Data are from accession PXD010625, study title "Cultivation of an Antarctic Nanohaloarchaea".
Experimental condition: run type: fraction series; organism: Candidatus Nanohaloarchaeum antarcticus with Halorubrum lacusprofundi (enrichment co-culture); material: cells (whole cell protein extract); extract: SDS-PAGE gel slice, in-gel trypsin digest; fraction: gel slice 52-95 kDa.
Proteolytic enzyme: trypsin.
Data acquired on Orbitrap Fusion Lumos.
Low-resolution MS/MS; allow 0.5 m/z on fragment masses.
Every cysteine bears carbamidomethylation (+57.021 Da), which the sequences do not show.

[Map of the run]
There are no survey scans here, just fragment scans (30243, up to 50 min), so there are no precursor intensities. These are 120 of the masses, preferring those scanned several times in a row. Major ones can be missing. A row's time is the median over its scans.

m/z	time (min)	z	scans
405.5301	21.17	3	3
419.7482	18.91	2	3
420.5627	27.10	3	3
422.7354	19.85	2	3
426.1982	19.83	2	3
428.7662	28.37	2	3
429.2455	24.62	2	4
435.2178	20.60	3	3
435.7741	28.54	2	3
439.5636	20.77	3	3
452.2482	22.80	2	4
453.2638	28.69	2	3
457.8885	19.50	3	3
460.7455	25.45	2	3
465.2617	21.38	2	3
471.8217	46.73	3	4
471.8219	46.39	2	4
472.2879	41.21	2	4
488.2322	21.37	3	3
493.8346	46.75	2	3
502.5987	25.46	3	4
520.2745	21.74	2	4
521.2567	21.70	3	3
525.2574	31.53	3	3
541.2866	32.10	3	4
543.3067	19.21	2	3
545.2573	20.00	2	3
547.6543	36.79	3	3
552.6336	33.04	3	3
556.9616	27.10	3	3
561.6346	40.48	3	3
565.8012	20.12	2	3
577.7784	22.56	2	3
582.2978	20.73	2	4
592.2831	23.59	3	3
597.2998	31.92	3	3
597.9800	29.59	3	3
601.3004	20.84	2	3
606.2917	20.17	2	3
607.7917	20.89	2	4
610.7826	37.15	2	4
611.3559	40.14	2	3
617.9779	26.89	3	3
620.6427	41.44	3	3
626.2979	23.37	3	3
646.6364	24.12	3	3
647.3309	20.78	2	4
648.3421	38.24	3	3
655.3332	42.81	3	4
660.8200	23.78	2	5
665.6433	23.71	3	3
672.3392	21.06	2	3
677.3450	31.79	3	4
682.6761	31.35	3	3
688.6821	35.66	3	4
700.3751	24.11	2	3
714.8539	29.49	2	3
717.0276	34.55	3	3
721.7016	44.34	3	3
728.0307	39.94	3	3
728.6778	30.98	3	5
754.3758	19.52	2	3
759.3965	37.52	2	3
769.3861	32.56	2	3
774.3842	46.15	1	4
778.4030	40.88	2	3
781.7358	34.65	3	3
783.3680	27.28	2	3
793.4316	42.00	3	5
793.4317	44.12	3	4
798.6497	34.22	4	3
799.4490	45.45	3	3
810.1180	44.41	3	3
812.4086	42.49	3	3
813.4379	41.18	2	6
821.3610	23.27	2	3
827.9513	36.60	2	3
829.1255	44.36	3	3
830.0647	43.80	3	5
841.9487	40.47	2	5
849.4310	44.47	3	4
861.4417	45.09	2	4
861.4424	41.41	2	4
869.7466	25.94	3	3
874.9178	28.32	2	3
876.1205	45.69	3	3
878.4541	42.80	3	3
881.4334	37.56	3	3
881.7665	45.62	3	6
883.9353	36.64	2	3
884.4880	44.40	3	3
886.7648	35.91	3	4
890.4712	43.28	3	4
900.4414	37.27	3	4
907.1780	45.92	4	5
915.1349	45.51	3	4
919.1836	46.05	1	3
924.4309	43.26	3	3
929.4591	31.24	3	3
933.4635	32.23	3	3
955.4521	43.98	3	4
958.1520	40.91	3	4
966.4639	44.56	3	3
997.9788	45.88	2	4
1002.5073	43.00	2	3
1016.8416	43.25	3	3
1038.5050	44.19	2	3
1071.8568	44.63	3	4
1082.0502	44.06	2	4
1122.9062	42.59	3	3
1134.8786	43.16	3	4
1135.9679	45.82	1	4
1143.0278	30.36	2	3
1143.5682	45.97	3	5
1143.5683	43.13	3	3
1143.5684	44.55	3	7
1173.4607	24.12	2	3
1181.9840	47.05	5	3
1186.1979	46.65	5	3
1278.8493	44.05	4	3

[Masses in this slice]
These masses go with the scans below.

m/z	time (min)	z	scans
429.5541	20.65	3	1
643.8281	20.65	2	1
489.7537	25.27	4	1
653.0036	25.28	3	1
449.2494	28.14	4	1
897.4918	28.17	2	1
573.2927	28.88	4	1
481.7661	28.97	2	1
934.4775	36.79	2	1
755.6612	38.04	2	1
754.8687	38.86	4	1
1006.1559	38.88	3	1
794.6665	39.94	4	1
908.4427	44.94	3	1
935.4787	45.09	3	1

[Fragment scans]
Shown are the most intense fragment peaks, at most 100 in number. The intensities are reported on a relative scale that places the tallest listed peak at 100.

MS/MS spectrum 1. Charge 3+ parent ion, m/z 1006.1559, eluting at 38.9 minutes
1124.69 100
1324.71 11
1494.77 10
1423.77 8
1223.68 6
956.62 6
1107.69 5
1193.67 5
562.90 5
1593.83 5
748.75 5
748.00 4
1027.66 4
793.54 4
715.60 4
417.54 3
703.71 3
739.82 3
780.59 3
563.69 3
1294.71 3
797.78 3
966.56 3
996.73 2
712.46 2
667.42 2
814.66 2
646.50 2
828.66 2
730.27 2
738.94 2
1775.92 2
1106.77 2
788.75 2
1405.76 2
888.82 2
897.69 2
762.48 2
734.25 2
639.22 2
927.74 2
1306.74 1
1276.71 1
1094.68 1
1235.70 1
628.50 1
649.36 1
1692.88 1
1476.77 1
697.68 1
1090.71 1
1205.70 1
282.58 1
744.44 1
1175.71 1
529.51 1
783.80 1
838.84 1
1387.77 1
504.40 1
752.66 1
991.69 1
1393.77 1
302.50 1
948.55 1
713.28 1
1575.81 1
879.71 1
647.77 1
Top hit: STAEDYLGEKVTEAVVTVPAYFNDNQR (very high)
Peak annotations:
562.90 → y9^2
646.50 → y5
667.42 → b6
738.94 → b14-H2O^2
748.00 → b14^2
780.59 → b7
793.54 → y6
956.62 → y7
966.56 → b9
1027.66 → y8
1107.69 → y9-NH3
1124.69 → y9
1193.67 → b11
1223.68 → y10
1294.71 → b12
1324.71 → y11
1423.77 → y12 or b13
1494.77 → b14
1775.92 → b17-H2O

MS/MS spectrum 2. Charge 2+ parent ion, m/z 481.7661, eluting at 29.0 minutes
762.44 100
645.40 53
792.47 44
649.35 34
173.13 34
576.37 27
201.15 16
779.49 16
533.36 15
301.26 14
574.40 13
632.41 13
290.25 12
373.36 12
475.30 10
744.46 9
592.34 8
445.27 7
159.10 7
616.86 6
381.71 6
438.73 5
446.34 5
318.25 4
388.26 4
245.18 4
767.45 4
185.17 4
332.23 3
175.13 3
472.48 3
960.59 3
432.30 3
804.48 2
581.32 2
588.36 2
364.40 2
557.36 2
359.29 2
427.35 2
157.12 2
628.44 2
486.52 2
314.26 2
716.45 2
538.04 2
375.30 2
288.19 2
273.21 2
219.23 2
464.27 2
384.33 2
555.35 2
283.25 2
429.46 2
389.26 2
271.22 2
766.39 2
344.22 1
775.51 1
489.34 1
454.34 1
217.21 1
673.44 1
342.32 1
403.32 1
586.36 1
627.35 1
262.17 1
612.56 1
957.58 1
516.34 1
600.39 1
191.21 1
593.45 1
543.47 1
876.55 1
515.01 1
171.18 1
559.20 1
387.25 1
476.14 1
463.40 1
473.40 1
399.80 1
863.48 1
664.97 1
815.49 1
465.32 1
Top hit: no confident match

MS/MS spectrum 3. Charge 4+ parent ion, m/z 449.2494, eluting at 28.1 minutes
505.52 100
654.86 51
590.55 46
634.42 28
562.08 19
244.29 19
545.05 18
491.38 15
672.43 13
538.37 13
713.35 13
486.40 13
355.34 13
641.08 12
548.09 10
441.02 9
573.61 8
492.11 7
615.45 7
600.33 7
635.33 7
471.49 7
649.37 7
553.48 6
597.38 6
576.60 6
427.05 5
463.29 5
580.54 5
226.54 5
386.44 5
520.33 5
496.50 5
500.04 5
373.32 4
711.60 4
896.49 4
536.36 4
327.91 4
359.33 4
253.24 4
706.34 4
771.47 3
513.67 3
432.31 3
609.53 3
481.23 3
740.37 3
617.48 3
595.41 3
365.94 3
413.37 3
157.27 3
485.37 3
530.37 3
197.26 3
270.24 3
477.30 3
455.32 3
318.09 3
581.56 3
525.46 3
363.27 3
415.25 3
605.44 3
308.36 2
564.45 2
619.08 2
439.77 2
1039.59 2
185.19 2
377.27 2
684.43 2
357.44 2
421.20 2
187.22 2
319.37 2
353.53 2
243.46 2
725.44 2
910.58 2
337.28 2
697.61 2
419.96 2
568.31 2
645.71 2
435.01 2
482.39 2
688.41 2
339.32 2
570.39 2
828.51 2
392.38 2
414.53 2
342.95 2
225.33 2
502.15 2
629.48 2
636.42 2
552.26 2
Top hit: LRPIDREEIGEIEPK (very high)
Peak annotations:
244.29 → y2
270.24 → b2
355.34 → y3-H2O
373.32 → y3
441.02 → b7^2
486.40 → y4
505.52 → b8^2
562.08 → b9^2
590.55 → b10^2
595.41 → b5
615.45 → y5
654.86 → b11^2
672.43 → y6

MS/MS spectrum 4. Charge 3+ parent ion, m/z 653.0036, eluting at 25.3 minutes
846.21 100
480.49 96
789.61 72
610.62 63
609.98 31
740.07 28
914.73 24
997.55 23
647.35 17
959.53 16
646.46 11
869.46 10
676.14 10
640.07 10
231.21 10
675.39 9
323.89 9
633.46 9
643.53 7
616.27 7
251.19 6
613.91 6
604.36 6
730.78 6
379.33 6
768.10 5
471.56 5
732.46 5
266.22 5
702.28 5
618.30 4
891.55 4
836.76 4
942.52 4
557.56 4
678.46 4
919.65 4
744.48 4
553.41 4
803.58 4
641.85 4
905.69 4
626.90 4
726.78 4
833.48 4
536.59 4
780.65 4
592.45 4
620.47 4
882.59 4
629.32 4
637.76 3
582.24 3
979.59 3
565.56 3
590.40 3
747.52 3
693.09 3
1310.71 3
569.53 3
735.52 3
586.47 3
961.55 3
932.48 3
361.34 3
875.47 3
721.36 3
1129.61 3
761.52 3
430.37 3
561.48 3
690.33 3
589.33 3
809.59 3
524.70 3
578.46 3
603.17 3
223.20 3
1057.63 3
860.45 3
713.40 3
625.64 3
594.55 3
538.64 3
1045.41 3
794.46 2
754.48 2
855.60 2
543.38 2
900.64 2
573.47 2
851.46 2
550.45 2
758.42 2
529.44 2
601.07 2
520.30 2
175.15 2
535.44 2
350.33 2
Top hit: KHLVEAGFDPTDSEVRR via the M+1 peak (very high)
Peak annotations:
175.15 → y1
266.22 → b2
323.89 → y5^2
379.33 → b3
430.37 → y3
480.49 → y8^2
609.98 → y16^3
640.07 → y11^2
646.46 → y5
675.39 → y12^2
678.46 → b6
735.52 → b7
740.07 → y13^2
761.52 → y6
789.61 → y14^2
846.21 → y15^2
914.73 → y16^2
959.53 → y8
997.55 → b9
1310.71 → b12

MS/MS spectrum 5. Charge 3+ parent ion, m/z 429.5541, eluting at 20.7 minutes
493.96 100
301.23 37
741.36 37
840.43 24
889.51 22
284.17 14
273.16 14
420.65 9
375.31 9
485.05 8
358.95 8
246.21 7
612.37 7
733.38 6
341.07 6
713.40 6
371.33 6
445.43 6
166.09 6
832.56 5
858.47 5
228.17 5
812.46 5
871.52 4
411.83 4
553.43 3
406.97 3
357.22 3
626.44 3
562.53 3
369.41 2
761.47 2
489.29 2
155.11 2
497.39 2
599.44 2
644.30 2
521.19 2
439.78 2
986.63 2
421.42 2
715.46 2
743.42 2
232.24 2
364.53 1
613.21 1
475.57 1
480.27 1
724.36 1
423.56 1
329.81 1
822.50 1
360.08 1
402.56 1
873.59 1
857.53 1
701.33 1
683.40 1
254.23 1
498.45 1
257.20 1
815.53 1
Top hit: YHPGVSRDEVK (very high)
Peak annotations:
246.21 → y2
273.16 → a2
284.17 → b2-NH3
301.23 → b2
357.22 → y3-H2O
375.31 → y3
445.43 → y8^2
485.05 → y9-H2O^2
493.96 → y9^2
553.43 → y10-H2O^2
733.38 → y6
832.56 → y7
871.52 → y8-H2O
889.51 → y8

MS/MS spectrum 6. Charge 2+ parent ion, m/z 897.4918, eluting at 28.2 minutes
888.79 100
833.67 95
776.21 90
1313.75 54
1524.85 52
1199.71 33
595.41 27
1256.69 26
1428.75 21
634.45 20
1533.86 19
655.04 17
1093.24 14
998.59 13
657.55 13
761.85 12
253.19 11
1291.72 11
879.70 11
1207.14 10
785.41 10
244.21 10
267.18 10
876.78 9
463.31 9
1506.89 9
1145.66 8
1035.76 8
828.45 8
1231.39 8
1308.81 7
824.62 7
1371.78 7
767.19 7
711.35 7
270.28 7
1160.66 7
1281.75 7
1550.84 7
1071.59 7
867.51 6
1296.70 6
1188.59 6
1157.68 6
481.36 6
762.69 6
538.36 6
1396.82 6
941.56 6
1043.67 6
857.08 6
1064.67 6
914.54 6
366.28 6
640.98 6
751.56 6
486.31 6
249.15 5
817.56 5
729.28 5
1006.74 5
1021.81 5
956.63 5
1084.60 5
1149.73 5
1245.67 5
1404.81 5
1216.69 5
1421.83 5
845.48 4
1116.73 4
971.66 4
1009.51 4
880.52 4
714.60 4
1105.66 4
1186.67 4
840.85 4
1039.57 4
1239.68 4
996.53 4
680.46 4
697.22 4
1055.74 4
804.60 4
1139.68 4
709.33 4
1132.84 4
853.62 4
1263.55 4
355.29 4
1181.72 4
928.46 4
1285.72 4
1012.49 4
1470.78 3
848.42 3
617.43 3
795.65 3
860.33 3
Same neutral mass as scan 3, at another charge and at about the same time. Shared peaks include that scan's b2, b5, b11^2, y2 and y4.
Top hit: LRPIDREEIGEIEPK (very high)
Peak annotations:
244.21 → y2
253.19 → b2-NH3
270.28 → b2
355.29 → y3-H2O
463.31 → b4-NH3
486.31 → y4
595.41 → b5
655.04 → b11^2
751.56 → b6
776.21 → b13^2
785.41 → y7
888.79 → prec-H2O^2
914.54 → y8
1009.51 → b8
1043.67 → y9
1105.66 → b9-NH3
1181.72 → y10-H2O
1199.71 → y10
1291.72 → b11-NH3
1296.70 → y11-H2O
1308.81 → b11
1404.81 → b12-NH3
1421.83 → b12
1506.89 → y13-H2O
1524.85 → y13
1533.86 → b13-NH3
1550.84 → b13

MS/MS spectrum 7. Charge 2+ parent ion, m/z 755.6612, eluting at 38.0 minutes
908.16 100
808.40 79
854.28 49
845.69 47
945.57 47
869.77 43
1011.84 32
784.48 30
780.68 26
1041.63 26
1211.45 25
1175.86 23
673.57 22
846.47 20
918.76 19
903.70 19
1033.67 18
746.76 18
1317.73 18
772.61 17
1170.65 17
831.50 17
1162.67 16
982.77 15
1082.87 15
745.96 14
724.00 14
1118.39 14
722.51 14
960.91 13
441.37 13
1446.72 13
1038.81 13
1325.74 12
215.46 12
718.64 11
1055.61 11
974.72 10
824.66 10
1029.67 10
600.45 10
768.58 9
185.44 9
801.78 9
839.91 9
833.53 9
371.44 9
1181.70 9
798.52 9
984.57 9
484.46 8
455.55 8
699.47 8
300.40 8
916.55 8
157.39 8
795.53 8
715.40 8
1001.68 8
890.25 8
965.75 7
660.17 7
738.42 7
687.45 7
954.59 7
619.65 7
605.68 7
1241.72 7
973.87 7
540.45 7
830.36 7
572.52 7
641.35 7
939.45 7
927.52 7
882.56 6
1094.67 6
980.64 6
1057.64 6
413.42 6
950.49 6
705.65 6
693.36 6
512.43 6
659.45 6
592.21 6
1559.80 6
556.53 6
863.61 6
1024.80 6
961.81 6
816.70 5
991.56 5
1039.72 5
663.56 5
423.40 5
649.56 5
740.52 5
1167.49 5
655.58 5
Top hit: unknown

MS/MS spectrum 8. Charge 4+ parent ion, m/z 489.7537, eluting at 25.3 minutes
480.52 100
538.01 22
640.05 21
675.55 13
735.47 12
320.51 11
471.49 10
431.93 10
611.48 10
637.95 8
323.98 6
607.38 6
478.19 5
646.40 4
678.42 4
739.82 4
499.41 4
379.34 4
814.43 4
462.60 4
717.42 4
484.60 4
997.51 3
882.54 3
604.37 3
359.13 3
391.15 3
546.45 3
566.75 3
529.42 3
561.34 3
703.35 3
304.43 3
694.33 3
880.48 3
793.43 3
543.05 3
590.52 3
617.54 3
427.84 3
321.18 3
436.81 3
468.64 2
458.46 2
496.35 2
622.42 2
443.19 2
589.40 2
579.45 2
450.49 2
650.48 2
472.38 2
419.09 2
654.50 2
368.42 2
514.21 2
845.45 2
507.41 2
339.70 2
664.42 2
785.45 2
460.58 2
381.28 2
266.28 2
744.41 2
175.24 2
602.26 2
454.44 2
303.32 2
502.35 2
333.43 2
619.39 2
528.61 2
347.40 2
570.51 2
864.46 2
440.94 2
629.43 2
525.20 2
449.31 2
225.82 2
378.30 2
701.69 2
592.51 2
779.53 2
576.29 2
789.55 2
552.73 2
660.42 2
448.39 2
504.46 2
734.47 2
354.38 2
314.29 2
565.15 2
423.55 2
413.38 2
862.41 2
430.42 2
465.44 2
Top hit: KHLVEAGFDPTDSEVRR (very high)
Peak annotations:
175.24 → y1
266.28 → b2
320.51 → y8^3
379.34 → b3
431.93 → y7^2
471.49 → y8-H2O^2
480.52 → y8^2
499.41 → b9^2
538.01 → y9^2
607.38 → b5
611.48 → y10^2
640.05 → y11^2
646.40 → y5
675.55 → y12^2
678.42 → b6
717.42 → b7-H2O
735.47 → b7
744.41 → y6-NH3
882.54 → b8
997.51 → b9

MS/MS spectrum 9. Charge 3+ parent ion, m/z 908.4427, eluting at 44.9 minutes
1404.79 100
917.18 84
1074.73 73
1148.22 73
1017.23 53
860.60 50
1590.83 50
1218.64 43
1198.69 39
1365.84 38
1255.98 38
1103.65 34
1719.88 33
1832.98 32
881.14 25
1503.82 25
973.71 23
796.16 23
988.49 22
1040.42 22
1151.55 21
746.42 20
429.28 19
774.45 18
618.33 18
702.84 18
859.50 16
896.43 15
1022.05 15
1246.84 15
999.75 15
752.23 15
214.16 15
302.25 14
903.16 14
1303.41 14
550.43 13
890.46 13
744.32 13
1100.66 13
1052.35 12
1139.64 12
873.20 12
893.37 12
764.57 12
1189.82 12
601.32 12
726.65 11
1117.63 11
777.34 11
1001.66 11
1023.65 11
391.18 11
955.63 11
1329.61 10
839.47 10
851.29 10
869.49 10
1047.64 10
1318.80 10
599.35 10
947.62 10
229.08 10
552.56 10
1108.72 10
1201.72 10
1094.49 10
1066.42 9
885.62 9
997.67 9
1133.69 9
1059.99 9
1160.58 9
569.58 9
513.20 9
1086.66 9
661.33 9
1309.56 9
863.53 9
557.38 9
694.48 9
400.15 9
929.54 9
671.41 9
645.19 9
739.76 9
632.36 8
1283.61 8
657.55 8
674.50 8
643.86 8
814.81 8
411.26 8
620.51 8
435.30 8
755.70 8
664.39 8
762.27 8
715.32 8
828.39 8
Top hit: VNNTFDSILESVWDDELKNISER (very high)
Peak annotations:
214.16 → b2
391.18 → y3
411.26 → b4-H2O
429.28 → b4
552.56 → y9^2
601.32 → y5-NH3
618.33 → y5
702.84 → y11^2
746.42 → y6
796.16 → y13^2
859.50 → y7
860.60 → y14^2
863.53 → a8
917.18 → y15^2
973.71 → y16^2
988.49 → y8
1017.23 → y17^2
1074.73 → y18^2
1103.65 → y9
1133.69 → b10
1148.22 → y19^2
1189.82 → y20-H2O^2
1198.69 → y20^2
1201.72 → b21-H2O^2 or y10-NH3
1218.64 → y10
1246.84 → y21-H2O^2
1255.98 → y21^2
1404.79 → y11
1503.82 → y12
1590.83 → y13
1719.88 → y14
1832.98 → y15

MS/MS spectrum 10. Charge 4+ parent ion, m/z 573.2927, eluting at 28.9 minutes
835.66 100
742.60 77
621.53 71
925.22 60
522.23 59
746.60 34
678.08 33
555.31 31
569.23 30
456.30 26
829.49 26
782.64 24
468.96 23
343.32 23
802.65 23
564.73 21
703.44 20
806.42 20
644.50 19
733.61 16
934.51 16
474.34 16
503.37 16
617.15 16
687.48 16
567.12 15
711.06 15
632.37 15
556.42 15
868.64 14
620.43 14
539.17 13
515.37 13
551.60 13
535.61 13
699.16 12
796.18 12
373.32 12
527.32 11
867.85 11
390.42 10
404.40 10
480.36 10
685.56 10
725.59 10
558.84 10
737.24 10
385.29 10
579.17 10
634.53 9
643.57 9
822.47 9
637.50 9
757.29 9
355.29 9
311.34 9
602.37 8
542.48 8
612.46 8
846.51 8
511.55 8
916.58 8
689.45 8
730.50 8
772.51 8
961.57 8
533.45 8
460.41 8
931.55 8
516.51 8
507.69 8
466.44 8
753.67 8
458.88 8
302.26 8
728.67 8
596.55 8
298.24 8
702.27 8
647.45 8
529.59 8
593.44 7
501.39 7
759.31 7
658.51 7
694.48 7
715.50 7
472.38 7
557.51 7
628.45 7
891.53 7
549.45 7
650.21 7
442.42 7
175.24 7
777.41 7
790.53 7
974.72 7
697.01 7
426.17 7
Top hit: VREHVWEIPREGDMNVPAR (very high)
Peak annotations:
175.24 → y1
311.34 → b5^2
343.32 → y3
385.29 → b3
404.40 → b6^2
442.42 → y4
468.96 → b7^2
522.23 → b4
569.23 → prec-H2O^4
621.53 → b5 or y11^2
678.08 → y12^2
687.48 → y6
742.60 → y13^2
790.53 → b6-NH3
802.65 → b13^2 or y7
835.66 → y14^2
925.22 → b15^2
974.72 → b16^2

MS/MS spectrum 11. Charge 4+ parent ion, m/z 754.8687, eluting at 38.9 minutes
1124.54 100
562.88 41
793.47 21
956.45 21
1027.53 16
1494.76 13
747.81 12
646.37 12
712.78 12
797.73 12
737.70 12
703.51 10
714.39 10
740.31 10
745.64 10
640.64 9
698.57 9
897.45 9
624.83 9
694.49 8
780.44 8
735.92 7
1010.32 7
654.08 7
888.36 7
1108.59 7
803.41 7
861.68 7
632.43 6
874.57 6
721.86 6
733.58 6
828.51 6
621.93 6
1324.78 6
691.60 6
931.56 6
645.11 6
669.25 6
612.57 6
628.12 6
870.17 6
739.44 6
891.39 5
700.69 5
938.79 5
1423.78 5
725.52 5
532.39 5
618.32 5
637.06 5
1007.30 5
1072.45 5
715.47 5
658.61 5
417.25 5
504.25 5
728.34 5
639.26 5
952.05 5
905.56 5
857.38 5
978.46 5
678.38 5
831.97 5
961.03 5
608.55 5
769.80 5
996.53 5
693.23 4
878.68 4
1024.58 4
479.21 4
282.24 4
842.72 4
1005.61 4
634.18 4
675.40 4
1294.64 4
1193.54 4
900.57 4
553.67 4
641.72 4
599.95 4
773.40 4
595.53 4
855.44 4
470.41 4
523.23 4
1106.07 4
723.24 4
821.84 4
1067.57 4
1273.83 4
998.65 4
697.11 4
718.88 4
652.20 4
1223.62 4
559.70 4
The same neutral mass as scan 1, in a different charge state and at about the same time. The peaks in common include that scan's y5, y6, y7, y8, y9, y9^2, y10 and y11.
Top hit: STAEDYLGEKVTEAVVTVPAYFNDNQR (very high)
Peak annotations:
417.25 → y3
504.25 → b5
532.39 → y4
562.88 → y9^2
646.37 → y5
703.51 → b13-H2O^2
712.78 → b13^2 or y12^2
747.81 → b14^2
780.44 → b7
793.47 → y6
797.73 → y14^2 or b15^2
897.45 → b17^2
956.45 → y7
1027.53 → y8
1124.54 → y9
1193.54 → b11
1223.62 → y10
1294.64 → b12
1324.78 → y11
1494.76 → b14

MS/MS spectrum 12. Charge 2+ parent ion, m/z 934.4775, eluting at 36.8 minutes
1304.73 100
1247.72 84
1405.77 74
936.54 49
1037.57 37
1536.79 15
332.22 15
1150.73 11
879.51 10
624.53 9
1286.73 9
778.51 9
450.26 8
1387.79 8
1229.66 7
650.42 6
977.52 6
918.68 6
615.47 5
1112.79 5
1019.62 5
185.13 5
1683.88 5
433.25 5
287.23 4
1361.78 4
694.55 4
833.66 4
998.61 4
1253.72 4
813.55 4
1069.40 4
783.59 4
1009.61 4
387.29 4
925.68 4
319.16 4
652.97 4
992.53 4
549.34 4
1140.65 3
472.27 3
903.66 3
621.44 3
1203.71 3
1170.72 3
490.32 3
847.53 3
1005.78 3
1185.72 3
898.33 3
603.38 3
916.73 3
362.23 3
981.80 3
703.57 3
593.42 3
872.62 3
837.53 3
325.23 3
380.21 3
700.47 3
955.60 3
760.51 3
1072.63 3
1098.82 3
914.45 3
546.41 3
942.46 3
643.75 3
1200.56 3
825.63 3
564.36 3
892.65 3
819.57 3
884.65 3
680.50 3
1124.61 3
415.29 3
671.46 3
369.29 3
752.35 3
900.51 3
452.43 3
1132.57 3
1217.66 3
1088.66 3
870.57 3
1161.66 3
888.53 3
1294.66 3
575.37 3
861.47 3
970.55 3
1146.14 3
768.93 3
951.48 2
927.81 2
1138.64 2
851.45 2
Top hit: LAFMTGPLTGTQTVMSGR (very high)
Peak annotations:
185.13 → b2
319.16 → y3
332.22 → b3
433.25 → y4-NH3
450.26 → y4
546.41 → b5-H2O
549.34 → y5
564.36 → b5
593.42 → a6
603.38 → b6-H2O
621.44 → b6
624.53 → y12^2
650.42 → y6
700.47 → b7-H2O
768.93 → y15^2
778.51 → y7
813.55 → b8-H2O
861.47 → y8-H2O
879.51 → y8
914.45 → b9-H2O
936.54 → y9
1019.62 → y10-H2O
1037.57 → y10
1072.63 → b11-H2O
1132.57 → y11-H2O
1150.73 → y11
1229.66 → y12-H2O
1247.72 → y12
1286.73 → y13-H2O
1304.73 → y13
1387.79 → y14-H2O
1405.77 → y14
1536.79 → y15
1683.88 → y16

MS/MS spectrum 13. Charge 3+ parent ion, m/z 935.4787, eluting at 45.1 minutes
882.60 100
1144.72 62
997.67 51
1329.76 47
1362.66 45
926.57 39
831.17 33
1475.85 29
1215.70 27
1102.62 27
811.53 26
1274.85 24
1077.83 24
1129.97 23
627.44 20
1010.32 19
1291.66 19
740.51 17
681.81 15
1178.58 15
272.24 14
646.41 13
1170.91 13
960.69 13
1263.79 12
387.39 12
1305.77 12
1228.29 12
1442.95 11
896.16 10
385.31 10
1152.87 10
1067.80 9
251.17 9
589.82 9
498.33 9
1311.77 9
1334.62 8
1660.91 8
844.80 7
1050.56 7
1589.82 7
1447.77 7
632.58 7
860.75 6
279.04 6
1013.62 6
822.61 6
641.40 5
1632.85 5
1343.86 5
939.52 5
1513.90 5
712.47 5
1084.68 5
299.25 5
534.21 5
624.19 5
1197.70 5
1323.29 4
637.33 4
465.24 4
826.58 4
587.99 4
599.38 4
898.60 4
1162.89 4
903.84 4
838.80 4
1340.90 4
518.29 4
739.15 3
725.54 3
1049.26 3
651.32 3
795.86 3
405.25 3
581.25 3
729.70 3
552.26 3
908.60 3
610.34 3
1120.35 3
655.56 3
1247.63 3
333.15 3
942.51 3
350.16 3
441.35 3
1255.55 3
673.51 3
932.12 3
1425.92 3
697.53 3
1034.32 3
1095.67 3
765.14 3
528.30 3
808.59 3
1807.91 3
Top hit: DYADSVGGREQLAINAFADALEIIPR (very high)
Peak annotations:
251.17 → a2
272.24 → y2
279.04 → b2
350.16 → b3
385.31 → y3
465.24 → b4
498.33 → y4
534.21 → b5-H2O
552.26 → b5
589.82 → b11^2
627.44 → y5
646.41 → b12^2
651.32 → b6
681.81 → b13^2
740.51 → y6
811.53 → y7
831.17 → b16^2
908.60 → y8-H2O
926.57 → y8
942.51 → y17^2
997.67 → y9
1049.26 → y19^2
1050.56 → b10
1077.83 → y20^2
1144.72 → y10
1170.91 → y22^2
1178.58 → b11
1197.70 → y11-H2O
1215.70 → y11
1228.29 → y23^2
1263.79 → y24^2
1291.66 → b12
1311.77 → y12-H2O
1329.76 → y12
1362.66 → b13
1442.95 → y13
1475.85 → b14
1513.90 → y14
1589.82 → b15
1660.91 → b16
1807.91 → b17

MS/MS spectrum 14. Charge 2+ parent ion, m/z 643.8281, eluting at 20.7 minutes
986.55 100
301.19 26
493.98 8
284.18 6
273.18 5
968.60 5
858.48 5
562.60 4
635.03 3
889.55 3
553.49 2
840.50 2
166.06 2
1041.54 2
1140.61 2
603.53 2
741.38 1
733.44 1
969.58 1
Same neutral mass as scan 5, in a different charge state and at about the same time. Shared peaks include scan 5's b2, y6, y8 and y9^2.
Top hit: YHPGVSRDEVK (very high)
Peak annotations:
273.18 → a2
284.18 → b2-NH3
301.19 → b2
493.98 → y9^2
553.49 → y10-H2O^2
562.60 → y10^2
635.03 → prec-H2O^2
733.44 → y6
889.55 → y8
968.60 → y9-H2O
986.55 → y9
1041.54 → b9
1140.61 → b10

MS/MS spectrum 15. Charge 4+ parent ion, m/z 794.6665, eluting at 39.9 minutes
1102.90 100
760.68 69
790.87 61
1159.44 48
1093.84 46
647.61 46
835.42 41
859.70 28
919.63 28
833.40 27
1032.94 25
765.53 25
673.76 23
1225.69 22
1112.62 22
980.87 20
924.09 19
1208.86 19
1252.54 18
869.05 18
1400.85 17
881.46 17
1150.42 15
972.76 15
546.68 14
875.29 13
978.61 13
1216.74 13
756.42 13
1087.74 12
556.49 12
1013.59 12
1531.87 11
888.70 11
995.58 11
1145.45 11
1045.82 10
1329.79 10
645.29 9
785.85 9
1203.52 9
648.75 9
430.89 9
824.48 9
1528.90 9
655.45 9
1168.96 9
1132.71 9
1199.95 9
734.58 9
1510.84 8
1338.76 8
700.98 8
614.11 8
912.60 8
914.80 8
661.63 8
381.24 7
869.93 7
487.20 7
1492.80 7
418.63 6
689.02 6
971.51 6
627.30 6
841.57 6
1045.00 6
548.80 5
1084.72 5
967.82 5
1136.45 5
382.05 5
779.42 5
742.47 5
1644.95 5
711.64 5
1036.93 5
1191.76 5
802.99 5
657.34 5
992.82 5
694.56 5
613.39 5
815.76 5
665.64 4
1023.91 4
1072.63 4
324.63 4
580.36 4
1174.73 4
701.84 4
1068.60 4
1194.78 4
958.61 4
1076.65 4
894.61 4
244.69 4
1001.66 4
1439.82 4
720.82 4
Top hit: ENYEHPAATVLLTAHQALEDLVLTKNER (very high)
Peak annotations:
487.20 → y8^2
546.68 → y4
647.61 → y5
648.75 → y5 M+1
655.45 → b5-H2O
665.64 → y11^2
760.68 → y6
824.48 → b15^2 or b7-NH3
835.42 → y23^3
859.70 → y7
869.05 → y15^2
888.70 → b16^2
894.61 → b8-H2O
912.60 → b8
919.63 → y16^2
924.09 → b17^2 or y25^3
972.76 → y8
978.61 → y26^3
980.87 → b18^2
1013.59 → b9
1032.94 → y18^2
1084.72 → a10
1087.74 → y9
1093.84 → b20-H2O^2
1102.90 → b20^2
1112.62 → b10
1132.71 → y20^2
1150.42 → b21-H2O^2
1159.44 → b21^2
1208.86 → b22^2 or b11-NH3
1216.74 → y10
1225.69 → b11
1252.54 → y23^2
1329.79 → y11
1338.76 → b12
1400.85 → y12
1439.82 → b13
1510.84 → b14
1528.90 → y13

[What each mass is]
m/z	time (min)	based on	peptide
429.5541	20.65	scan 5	YHPGVSRDEVK
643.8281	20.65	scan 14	YHPGVSRDEVK
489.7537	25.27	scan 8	KHLVEAGFDPTDSEVRR
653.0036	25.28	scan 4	KHLVEAGFDPTDSEVRR via the M+1 peak
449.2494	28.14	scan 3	LRPIDREEIGEIEPK
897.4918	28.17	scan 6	LRPIDREEIGEIEPK
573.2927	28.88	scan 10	VREHVWEIPREGDMNVPAR
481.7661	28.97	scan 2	unassigned
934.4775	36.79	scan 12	LAFMTGPLTGTQTVMSGR
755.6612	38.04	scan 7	unassigned
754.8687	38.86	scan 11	STAEDYLGEKVTEAVVTVPAYFNDNQR
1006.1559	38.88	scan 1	STAEDYLGEKVTEAVVTVPAYFNDNQR
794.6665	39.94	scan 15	ENYEHPAATVLLTAHQALEDLVLTKNER
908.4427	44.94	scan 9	VNNTFDSILESVWDDELKNISER
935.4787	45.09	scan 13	DYADSVGGREQLAINAFADALEIIPR